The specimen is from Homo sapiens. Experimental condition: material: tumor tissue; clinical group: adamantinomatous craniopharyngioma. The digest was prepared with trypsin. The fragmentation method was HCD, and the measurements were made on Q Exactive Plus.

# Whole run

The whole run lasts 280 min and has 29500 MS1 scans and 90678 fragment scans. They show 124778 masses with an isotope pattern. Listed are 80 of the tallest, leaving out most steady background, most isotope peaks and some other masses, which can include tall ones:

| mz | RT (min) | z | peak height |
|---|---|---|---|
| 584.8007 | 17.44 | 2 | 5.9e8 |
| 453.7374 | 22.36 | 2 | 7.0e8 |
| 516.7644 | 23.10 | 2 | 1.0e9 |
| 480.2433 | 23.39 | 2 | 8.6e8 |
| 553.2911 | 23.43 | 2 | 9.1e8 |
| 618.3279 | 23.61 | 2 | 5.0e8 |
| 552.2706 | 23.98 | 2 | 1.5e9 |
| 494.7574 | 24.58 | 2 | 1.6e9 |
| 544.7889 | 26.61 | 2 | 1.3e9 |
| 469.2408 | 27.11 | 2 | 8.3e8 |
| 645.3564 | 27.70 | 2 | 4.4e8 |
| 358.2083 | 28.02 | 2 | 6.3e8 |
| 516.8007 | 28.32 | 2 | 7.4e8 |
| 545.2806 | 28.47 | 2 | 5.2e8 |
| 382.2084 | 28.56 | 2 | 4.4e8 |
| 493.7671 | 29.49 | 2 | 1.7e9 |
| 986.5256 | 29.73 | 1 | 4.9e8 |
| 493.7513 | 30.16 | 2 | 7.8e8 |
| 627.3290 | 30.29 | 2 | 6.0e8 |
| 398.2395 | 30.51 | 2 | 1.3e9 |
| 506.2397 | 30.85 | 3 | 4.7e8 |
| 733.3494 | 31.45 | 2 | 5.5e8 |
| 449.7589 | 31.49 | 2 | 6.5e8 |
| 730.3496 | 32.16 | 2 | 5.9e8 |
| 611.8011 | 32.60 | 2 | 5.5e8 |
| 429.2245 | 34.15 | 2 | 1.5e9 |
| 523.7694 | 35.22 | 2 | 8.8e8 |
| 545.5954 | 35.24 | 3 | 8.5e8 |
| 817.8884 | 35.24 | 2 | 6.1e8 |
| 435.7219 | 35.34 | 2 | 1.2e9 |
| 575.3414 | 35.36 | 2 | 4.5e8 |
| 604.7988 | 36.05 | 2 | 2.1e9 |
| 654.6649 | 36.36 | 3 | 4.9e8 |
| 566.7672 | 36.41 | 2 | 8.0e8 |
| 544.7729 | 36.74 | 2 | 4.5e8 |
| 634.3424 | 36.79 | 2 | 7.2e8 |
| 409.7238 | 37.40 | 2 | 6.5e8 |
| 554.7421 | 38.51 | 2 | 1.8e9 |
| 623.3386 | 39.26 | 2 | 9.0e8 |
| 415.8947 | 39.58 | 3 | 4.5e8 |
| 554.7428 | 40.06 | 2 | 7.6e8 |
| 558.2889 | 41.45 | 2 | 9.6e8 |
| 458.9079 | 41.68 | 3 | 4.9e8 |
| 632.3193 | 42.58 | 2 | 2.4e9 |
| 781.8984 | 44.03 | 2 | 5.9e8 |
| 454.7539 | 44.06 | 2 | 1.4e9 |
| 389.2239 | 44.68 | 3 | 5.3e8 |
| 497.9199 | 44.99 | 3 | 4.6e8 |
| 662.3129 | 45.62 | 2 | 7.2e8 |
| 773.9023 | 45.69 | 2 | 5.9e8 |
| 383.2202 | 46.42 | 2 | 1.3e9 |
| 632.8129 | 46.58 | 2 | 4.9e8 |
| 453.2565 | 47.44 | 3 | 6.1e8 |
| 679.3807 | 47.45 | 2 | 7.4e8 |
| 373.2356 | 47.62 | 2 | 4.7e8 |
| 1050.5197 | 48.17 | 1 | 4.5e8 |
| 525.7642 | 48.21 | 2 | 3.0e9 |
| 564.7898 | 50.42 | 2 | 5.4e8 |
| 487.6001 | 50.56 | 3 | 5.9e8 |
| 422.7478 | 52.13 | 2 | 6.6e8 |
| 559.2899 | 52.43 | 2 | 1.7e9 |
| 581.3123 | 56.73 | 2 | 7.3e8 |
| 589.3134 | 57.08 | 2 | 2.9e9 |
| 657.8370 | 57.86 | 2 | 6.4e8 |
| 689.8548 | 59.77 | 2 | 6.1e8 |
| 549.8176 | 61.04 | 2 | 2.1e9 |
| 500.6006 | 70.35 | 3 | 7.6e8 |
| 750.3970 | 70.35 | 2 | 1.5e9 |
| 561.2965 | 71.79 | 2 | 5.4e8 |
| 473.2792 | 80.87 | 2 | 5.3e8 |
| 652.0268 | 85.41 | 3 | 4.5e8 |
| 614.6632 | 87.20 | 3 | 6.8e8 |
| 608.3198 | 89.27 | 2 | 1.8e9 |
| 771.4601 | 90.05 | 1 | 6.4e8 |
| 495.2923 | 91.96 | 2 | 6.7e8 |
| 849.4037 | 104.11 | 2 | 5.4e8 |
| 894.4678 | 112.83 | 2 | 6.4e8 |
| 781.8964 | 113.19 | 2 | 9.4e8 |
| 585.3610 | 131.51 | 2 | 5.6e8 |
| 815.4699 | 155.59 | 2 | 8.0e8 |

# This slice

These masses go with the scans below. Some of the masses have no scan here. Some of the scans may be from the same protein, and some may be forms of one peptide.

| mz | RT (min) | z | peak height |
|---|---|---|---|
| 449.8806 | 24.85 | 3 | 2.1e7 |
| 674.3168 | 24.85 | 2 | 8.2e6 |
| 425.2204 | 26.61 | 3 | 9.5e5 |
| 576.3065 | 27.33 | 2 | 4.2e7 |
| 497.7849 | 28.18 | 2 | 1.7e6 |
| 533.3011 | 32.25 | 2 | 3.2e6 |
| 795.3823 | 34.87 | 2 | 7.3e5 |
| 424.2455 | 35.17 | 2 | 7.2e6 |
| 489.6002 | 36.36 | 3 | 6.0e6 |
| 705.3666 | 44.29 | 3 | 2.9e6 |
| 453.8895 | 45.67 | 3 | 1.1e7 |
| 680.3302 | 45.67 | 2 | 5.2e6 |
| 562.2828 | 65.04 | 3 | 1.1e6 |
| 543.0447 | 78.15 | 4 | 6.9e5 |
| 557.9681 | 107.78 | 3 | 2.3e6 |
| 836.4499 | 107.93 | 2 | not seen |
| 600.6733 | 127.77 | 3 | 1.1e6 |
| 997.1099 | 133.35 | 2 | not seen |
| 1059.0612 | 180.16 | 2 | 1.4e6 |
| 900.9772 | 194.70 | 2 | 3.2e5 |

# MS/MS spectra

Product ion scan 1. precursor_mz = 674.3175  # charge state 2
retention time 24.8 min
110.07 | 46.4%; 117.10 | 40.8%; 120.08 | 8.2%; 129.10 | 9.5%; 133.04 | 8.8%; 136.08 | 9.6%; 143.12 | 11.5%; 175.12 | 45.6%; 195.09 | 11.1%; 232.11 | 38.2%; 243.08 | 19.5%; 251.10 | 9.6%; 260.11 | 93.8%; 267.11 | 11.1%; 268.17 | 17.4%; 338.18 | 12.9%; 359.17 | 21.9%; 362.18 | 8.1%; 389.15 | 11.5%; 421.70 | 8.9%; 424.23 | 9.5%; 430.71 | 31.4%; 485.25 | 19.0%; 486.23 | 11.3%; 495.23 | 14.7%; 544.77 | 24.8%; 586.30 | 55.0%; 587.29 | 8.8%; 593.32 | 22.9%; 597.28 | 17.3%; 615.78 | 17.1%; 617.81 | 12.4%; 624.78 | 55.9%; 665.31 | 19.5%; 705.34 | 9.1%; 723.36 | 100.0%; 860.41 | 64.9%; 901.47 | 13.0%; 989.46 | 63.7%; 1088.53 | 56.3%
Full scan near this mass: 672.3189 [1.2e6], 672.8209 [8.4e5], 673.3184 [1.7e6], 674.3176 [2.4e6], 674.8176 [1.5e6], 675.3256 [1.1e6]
Explained peaks:
175.12: y1 +R
338.18: y2 +Y
485.25: y3 +F
586.30: y4 +T
723.36: y5 +H
362.18: y5 2+
860.41: y6 +H
430.71: y6 2+
989.46: y7 +E
495.23: y7 2+
1088.53: y8 +V
544.77: y8 2+
624.78: y9 2+ +C(cam)
260.11: b2 +VC(cam)
359.17: b3 +V
421.70: y6-H2O 2+
486.23: y7-H2O 2+
615.78: y9-H2O 2+
232.11: a2
665.31: precursor-H2O 2+
267.11: int(EH)
389.15: int(C(cam)VE)
110.07: Imm-H
120.08: Imm-F
133.04: Imm-C(cam)
136.08: Imm-Y
Match: VC(cam)VEHHTFYR (99%)

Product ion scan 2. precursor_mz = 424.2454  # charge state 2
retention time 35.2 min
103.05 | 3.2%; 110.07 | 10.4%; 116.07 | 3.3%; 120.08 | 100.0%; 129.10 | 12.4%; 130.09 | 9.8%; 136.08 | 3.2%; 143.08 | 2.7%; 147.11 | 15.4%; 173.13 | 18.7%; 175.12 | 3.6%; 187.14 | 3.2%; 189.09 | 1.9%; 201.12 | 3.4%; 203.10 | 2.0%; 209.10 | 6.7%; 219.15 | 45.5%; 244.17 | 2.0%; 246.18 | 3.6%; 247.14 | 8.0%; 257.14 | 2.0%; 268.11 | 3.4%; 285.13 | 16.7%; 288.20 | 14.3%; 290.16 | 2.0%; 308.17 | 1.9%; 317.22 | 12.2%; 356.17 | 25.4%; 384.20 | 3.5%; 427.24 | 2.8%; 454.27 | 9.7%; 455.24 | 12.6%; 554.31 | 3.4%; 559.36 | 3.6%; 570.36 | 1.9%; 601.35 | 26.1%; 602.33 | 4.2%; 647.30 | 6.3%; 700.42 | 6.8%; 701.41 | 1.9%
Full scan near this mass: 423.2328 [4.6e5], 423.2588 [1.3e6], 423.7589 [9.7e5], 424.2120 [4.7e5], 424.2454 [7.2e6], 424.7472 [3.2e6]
Explained peaks:
147.11: y1 +K
246.18: y2 +V
317.22: y3 +A
454.27: y4 +H
601.35: y5 +F
700.42: y6 +V
247.14: b2 +FV
129.10: y1-H2O
130.09: y1-NH3
219.15: a2
209.10: int(HA)
257.14: int(FH-CO)
285.13: int(FH)
308.17: int(HAV)
356.17: int(FHA)
384.20: int(VFH)
455.24: int(VFHA)
110.07: Imm-H
120.08: Imm-F
Match: FVFHAVK (99%)

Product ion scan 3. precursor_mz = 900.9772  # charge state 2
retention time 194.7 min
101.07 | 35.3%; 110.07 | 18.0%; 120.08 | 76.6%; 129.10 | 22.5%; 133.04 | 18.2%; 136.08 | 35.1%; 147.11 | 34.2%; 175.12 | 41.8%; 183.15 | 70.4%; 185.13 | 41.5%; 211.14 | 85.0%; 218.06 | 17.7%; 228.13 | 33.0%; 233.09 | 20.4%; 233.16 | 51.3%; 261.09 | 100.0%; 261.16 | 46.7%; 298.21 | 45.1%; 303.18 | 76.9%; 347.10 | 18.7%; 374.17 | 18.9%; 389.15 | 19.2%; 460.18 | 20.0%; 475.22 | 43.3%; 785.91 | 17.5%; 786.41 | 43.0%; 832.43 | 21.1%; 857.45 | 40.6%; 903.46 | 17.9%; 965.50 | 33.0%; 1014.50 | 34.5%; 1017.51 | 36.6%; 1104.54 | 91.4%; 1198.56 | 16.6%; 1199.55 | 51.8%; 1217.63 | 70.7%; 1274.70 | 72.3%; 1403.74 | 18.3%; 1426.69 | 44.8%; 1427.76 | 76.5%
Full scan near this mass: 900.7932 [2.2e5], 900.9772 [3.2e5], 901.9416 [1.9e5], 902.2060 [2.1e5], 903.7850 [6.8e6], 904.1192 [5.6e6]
Explained peaks:
175.12: y1 +R
303.18: y2 +Q
475.22: y4 +GD
832.43: y7 +MLI
903.46: y8 +A
1017.51: y9 +N
1104.54: y10 +S
1217.63: y11 +I
1427.76: y13 +PI
261.09: b2 +ME
374.17: b3 +L
233.09: a2
101.07: Imm-Q
Match: MELPIISNAMLIGDQR (90%)

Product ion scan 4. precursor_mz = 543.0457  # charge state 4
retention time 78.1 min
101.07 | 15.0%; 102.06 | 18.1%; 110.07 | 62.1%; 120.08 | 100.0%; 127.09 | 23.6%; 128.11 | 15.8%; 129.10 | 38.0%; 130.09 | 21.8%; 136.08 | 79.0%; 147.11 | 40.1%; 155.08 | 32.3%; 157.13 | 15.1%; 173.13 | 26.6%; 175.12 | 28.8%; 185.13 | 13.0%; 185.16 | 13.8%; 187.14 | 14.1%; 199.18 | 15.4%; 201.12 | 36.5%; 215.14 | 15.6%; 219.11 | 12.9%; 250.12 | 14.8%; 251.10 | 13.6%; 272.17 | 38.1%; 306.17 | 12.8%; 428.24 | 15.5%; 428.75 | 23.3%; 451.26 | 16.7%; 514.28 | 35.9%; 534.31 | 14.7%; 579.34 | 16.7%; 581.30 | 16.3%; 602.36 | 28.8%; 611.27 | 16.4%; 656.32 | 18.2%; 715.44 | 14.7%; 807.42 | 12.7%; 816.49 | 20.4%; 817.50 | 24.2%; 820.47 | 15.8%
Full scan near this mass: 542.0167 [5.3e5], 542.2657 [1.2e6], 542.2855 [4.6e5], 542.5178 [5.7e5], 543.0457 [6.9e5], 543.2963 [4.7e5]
Explained peaks:
175.12: y1 +R
272.17: y2 +P
579.34: y5 +GHI
820.47: y7 +QI
514.28: b4
306.17: b5 2+ +P
101.07: Imm-Q
102.06: Imm-E
110.07: Imm-H
136.08: Imm-Y
Match: PRPYPPNVGEEIQIGHIPR (80%)

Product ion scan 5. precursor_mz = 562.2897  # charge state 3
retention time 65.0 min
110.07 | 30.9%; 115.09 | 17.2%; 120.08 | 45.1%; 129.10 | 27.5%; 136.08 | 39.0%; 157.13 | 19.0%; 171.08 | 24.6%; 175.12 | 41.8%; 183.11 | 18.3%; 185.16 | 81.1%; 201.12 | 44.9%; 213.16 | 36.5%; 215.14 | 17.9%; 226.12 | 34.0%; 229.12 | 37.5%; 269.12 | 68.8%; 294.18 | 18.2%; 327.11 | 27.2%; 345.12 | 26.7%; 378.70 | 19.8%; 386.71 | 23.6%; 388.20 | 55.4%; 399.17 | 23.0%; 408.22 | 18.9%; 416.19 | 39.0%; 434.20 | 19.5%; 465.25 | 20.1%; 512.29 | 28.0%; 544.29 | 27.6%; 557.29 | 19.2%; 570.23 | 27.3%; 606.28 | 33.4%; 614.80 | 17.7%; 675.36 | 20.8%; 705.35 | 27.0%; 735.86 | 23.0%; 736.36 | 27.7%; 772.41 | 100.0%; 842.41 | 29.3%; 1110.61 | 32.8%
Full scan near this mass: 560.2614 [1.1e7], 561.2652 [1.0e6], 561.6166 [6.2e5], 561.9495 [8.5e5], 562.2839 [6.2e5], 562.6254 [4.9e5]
Explained peaks:
175.12: y1 +R
512.29: y4 +TVH
675.36: y5 +Y
772.41: y6 +P
386.71: y6 2+
1110.61: y9 +PQL
229.12: b2 +ID
201.12: a2
327.11: int(PSC(cam)-H2O)
345.12: int(PSC(cam))
570.23: int(PSC(cam)PQ)
110.07: Imm-H
136.08: Imm-Y
Match: IDPSC(cam)PQLPYTVHR as its M+2 isotope (80%)

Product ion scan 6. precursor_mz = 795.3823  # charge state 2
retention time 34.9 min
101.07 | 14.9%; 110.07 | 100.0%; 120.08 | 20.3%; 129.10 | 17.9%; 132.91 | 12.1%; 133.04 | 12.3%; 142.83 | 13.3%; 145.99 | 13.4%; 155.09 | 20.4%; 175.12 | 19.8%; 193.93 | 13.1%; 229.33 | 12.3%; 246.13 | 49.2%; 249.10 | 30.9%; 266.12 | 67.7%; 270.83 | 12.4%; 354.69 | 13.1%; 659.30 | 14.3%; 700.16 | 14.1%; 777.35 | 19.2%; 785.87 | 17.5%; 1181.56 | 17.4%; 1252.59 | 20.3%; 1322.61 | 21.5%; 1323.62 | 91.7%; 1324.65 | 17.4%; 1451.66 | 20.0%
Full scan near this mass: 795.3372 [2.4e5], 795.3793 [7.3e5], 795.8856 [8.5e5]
Explained peaks: none
Match: not identified

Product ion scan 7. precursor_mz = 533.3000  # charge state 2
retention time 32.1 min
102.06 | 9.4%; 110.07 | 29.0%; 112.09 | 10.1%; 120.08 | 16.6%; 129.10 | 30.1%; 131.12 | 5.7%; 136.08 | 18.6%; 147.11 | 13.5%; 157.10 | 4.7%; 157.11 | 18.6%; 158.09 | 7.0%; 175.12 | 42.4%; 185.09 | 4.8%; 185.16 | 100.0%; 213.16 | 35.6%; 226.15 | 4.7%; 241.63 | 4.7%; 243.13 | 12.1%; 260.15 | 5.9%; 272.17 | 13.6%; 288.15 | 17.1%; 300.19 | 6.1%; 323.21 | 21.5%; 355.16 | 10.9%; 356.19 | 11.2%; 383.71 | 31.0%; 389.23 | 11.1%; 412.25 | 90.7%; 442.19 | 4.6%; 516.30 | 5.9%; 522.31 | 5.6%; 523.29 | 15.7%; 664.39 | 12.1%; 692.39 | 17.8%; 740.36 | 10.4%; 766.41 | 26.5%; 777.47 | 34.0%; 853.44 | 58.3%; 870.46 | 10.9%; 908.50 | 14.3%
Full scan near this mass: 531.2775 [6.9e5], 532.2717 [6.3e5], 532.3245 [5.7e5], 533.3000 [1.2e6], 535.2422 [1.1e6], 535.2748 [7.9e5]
Explained peaks:
412.25: y4
766.41: y7 +PEQ
383.71: y7 2+
853.44: y8 +S
213.16: b2 +LV
300.19: b3 +S
523.29: y5-NH3
185.16: a2
157.10: int(SP-CO)
185.09: int(SP)
226.15: int(PK)
323.21: int(PPK)
355.16: int(PEQ)
442.19: int(SPEQ)
102.06: Imm-E
Match: LVSPEQPPKA (60%)

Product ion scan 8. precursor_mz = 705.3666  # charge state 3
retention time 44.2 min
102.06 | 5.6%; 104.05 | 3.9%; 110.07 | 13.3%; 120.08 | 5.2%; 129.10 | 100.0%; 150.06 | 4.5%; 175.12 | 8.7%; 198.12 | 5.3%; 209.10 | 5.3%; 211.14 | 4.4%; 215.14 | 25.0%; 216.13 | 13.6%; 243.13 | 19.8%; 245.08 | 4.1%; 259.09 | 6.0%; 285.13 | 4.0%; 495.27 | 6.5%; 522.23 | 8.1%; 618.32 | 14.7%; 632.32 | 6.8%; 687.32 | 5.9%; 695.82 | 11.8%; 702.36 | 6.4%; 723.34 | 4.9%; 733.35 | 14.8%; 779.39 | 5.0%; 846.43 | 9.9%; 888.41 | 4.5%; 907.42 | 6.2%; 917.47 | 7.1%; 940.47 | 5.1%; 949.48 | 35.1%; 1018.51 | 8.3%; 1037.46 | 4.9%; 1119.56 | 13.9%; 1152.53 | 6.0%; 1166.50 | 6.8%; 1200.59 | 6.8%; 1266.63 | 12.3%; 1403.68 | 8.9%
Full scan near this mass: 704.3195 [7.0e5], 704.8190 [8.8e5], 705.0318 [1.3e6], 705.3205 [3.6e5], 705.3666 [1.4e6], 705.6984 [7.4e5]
Explained peaks:
175.12: y1 +R
618.32: y5
733.35: y6 +D
846.43: y7 +I
917.47: y8 +A
1018.51: y9 +T
1119.56: y10 +T
1266.63: y11 +F
1403.68: y12 +H
702.36: y12 2+
949.48: y16 2+
216.13: b2 +SK
940.47: y16-H2O 2+
198.12: b2-H2O
211.14: int(PL)
285.13: int(FH)
495.27: int(PLFH)
632.32: int(PLFHH)
102.06: Imm-E
110.07: Imm-H
120.08: Imm-F
Match: SKPLFHHFTTAIDTENVR as its M+1 isotope (99%)

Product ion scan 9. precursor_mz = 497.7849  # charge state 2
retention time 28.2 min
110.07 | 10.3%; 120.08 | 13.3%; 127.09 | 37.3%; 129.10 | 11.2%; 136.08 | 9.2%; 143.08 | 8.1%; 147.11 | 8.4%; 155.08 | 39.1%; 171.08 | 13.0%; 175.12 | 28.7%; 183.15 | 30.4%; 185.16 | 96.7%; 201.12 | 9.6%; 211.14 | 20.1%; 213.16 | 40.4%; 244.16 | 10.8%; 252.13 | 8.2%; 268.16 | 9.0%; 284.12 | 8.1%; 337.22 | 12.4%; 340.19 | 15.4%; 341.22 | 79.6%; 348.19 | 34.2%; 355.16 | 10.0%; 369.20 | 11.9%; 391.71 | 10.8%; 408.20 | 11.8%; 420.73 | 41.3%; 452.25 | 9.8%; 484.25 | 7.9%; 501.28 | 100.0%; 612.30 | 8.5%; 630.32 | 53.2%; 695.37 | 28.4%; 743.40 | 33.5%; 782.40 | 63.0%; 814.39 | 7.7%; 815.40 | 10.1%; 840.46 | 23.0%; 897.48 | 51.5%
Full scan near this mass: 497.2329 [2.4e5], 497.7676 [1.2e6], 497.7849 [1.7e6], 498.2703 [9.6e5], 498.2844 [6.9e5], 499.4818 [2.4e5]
Explained peaks:
147.11: y1 +K
244.16: y2 +P
341.22: y3 +P
695.37: y6 +PEQ
348.19: y6 2+
782.40: y7 +S
391.71: y7 2+
213.16: b2 +LV
129.10: y1-H2O
452.25: y4-NH3
185.16: a2
355.16: int(PEQ)
Match: LVSPEQPPK (90%)

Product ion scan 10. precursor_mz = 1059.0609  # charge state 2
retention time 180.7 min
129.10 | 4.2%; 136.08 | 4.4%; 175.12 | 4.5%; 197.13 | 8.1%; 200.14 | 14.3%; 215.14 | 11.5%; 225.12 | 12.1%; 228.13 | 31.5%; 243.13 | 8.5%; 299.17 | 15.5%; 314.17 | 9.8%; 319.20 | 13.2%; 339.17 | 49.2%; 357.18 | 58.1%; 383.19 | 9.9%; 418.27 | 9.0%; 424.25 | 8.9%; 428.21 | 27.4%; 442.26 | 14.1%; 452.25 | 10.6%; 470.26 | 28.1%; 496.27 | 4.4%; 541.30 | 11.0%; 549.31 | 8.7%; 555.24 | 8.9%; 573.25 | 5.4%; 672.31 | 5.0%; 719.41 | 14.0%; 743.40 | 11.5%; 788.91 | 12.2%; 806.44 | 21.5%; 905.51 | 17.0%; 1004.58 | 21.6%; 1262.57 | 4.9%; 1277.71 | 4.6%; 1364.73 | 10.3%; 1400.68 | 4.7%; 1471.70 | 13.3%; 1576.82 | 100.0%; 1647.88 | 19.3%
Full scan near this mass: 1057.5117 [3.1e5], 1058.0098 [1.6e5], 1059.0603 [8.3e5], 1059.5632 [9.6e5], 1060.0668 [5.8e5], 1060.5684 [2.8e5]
Explained peaks:
319.20: y3 +ATK
418.27: y4 +V
549.31: y5 +M
719.41: y7 +GL
806.44: y8 +S
905.51: y9 +V
1004.58: y10 +V
1277.71: y13 +SSV
1364.73: y14 +S
1576.82: y16 +PD
788.91: y16 2+
1647.88: y17 +A
243.13: b2 +EI
357.18: b3 +N
470.26: b4 +L
541.30: b5 +A
129.10: y1-H2O
225.12: b2-H2O
339.17: b3-H2O
452.25: b4-H2O
215.14: a2
442.26: a4
200.14: int(IN-CO)
228.13: int(IN)
299.17: int(NLA)
573.25: int(PDSSSV)
Match: EINLAPDSSSVVVSGLMVATK (99%)

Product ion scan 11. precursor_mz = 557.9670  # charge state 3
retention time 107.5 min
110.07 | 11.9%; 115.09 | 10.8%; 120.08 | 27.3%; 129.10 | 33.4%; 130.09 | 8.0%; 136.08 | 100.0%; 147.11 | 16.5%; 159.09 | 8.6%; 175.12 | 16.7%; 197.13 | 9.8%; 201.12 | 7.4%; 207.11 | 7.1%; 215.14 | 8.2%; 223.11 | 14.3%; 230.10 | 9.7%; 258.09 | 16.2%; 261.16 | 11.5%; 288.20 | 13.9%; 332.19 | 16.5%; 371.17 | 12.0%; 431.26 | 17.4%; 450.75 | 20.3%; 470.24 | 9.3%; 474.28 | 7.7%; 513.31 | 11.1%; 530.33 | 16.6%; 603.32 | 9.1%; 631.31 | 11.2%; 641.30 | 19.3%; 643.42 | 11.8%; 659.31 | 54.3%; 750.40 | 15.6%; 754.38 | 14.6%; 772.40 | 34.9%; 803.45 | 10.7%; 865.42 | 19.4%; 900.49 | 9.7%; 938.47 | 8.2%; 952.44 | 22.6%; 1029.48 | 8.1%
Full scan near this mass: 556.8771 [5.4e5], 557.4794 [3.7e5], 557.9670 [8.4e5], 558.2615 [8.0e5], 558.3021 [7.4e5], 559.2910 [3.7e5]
Explained peaks:
147.11: y1 +K
261.16: y2 +N
332.19: y3 +A
431.26: y4 +V
530.33: y5 +V
643.42: y6 +I
803.45: y7 +C(cam)
900.49: y8 +P
450.75: y8 2+
659.31: b5
772.40: b6 +I
1029.48: b8 +PC(cam)
129.10: y1-H2O
130.09: y1-NH3
513.31: y5-NH3
641.30: b5-H2O
754.38: b6-H2O
631.31: a5
230.10: int(PC(cam)-CO)
258.09: int(PC(cam))
371.17: int(IPC(cam))
470.24: int(PC(cam)IV)
120.08: Imm-F
Match: EFRPEIPC(cam)IVVANK (99%)

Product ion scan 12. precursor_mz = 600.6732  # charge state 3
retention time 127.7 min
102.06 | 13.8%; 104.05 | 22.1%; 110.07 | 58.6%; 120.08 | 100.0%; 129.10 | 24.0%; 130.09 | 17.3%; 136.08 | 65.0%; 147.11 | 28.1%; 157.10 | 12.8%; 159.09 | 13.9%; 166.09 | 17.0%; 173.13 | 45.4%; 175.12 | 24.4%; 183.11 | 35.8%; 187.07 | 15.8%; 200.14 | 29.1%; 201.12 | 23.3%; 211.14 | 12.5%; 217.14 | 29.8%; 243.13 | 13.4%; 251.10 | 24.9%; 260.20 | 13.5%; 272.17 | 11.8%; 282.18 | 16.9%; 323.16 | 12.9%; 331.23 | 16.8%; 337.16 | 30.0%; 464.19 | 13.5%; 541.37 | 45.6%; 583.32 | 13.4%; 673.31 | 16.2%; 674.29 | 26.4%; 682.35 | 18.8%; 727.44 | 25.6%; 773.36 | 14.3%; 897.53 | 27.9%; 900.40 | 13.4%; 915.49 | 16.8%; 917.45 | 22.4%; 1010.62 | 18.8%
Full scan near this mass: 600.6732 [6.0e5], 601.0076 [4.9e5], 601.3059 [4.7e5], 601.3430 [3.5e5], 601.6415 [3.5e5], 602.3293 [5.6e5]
Explained peaks:
147.11: y1 +K
260.20: y2 +L
331.23: y3 +A
541.37: y5 +PL
727.44: y7 +GE
897.53: y9 +GL
1010.62: y10 +L
129.10: y1-H2O
130.09: y1-NH3
673.31: b5-H2O
674.29: b5-NH3
337.16: b5-H2O 2+
773.36: b6-NH3
200.14: a2
187.07: int(GE)
211.14: int(PL)
282.18: int(PLA)
464.19: int(YYH)
102.06: Imm-E
110.07: Imm-H
136.08: Imm-Y
Match: QVYYHVLGLGEPLALK (90%)

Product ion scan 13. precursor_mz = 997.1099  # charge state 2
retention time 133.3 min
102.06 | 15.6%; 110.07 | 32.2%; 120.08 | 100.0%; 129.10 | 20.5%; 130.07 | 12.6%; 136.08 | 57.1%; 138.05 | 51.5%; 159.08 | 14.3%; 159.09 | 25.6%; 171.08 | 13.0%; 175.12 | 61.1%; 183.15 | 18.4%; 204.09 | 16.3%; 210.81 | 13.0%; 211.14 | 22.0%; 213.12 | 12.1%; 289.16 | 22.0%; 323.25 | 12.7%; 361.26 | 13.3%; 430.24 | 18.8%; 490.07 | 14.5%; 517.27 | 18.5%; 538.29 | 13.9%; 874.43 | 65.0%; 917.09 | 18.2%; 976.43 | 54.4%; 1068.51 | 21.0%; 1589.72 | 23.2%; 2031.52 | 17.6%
Explained peaks: none
Match: none found

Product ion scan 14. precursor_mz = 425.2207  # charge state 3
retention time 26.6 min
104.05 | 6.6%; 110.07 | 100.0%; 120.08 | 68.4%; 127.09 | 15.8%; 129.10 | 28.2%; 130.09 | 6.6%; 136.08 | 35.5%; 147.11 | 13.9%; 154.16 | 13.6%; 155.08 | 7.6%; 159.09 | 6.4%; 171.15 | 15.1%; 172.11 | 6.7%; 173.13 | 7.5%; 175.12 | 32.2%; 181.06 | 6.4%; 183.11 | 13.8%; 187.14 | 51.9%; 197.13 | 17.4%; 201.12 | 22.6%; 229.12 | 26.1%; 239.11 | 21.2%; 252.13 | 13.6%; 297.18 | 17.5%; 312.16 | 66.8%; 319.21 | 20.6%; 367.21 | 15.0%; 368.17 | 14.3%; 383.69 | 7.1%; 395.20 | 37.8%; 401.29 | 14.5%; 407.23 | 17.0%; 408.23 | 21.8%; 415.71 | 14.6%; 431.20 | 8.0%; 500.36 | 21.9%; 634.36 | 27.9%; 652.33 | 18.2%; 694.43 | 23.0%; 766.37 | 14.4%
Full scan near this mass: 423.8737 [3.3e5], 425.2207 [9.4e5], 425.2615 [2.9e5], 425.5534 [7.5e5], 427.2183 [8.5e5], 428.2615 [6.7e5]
Explained peaks:
431.20: y3 +HQF
766.37: y6 +PTH
383.69: y6 2+
239.11: b2 +HT
395.20: b4 +GV
367.21: a4
110.07: Imm-H
120.08: Imm-F
Match: HTGVIPTHHQF (50%)

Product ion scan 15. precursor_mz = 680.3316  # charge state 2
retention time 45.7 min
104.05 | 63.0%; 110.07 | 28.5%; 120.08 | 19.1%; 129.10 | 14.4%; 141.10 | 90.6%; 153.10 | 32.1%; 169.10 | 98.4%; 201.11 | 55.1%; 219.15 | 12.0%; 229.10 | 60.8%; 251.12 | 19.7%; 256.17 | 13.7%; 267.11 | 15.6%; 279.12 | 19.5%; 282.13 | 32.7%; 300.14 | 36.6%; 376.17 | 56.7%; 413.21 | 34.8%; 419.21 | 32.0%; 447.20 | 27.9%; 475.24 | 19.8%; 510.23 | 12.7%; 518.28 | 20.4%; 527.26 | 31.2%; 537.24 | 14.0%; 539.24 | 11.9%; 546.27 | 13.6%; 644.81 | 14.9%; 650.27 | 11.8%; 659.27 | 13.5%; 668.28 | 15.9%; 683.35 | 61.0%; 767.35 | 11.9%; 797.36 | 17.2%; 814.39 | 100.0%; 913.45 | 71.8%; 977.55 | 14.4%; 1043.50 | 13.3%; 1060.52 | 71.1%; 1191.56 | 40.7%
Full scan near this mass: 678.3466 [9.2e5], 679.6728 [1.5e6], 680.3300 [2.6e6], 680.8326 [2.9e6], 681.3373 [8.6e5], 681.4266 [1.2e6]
Explained peaks:
413.21: y3 +HEK
527.26: y4 +N
683.35: y6 +GV
814.39: y7 +M
913.45: y8 +V
1060.52: y9 +F
1191.56: y10 +M
644.81: y11 2+ +P
169.10: b2 +AP
300.14: b3 +M
546.27: b5 +FV
129.10: y1-H2O
510.23: y4-NH3
797.36: y7-NH3
1043.50: y9-NH3
282.13: b3-H2O
141.10: a2
518.28: a5
201.11: int(PM-CO)
229.10: int(PM)
251.12: int(MF-CO)
267.11: int(HE)
279.12: int(MF)
376.17: int(PMF)
104.05: Imm-M
110.07: Imm-H
120.08: Imm-F
Match: APMFVMGVNHEK (99%)

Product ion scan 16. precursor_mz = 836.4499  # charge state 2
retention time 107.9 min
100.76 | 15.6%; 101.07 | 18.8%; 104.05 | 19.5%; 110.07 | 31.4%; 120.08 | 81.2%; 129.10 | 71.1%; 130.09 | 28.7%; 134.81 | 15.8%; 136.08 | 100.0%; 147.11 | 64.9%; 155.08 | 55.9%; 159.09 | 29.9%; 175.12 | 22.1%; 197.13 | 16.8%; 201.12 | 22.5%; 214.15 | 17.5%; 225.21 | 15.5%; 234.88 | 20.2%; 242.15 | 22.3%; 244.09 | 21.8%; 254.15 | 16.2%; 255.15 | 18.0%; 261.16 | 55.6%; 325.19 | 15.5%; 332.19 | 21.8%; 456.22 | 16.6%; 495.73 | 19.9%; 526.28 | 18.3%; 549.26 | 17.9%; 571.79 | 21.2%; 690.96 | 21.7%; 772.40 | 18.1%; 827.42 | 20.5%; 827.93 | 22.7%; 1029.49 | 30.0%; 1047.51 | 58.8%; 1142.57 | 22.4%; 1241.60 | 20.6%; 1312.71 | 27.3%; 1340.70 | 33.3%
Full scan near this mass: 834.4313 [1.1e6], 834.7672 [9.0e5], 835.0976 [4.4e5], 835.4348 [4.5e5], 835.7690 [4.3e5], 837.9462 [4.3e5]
The same neutral mass as scan 11, in a different charge state and at about the same time. Shared peaks include scan 11's b6, b8, y1, y2 and y3.
Explained peaks:
147.11: y1 +K
261.16: y2 +N
332.19: y3 +A
772.40: b6
1029.49: b8 +PC(cam)
1142.57: b9 +I
571.79: b9 2+
1340.70: b11 +VV
129.10: y1-H2O
130.09: y1-NH3
1312.71: a11
827.93: precursor-NH3 2+
120.08: Imm-F
Match: EFRPEIPC(cam)IVVANK (90%)

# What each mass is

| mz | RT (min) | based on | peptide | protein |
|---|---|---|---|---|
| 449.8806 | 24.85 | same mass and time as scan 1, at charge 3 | VC(cam)VEHHTFYR | EPB41L2 |
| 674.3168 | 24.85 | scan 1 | VC(cam)VEHHTFYR | EPB41L2 |
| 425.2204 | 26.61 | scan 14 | HTGVIPTHHQF (uncertain) | SORBS1, if the peptide is right |
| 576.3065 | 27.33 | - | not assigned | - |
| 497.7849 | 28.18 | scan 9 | LVSPEQPPK | EPB41L2 |
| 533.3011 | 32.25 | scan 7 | LVSPEQPPKA (uncertain) | EPB41L2, if the peptide is right |
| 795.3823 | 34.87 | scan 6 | not assigned | - |
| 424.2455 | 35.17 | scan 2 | FVFHAVK | GNA12 |
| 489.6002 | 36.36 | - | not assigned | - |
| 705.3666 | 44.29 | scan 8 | SKPLFHHFTTAIDTENVR as its M+1 isotope | GNA12 |
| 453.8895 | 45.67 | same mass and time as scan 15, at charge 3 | APMFVMGVNHEK | GAPDH |
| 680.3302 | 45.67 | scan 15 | APMFVMGVNHEK | GAPDH |
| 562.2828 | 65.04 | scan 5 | IDPSC(cam)PQLPYTVHR as its M+2 isotope (uncertain) | ACSBG1, if the peptide is right |
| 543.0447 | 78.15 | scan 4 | PRPYPPNVGEEIQIGHIPR (uncertain) | FN1, if the peptide is right |
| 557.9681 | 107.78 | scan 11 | EFRPEIPC(cam)IVVANK | RABL2A (or a close relative) |
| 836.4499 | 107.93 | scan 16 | EFRPEIPC(cam)IVVANK | RABL2A (or a close relative) |
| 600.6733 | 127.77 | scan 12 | QVYYHVLGLGEPLALK | NRM |
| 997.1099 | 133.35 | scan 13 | not assigned | - |
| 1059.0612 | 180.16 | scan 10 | EINLAPDSSSVVVSGLMVATK | FN1 |
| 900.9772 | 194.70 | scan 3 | MELPIISNAMLIGDQR | ACSBG1 |

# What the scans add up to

- Scans 1 and 9: 2 peptides of Band 4.1-like protein 2 (EPB41L2, O43491). These scans cover residues 487-505 of its 1005 residues. Scan 7 may belong here too.
- Scans 2 and 8: 2 peptides of Guanine nucleotide-binding protein subunit alpha-12 (GNA12, Q03113). These scans cover residues 343-367 of its 381 residues.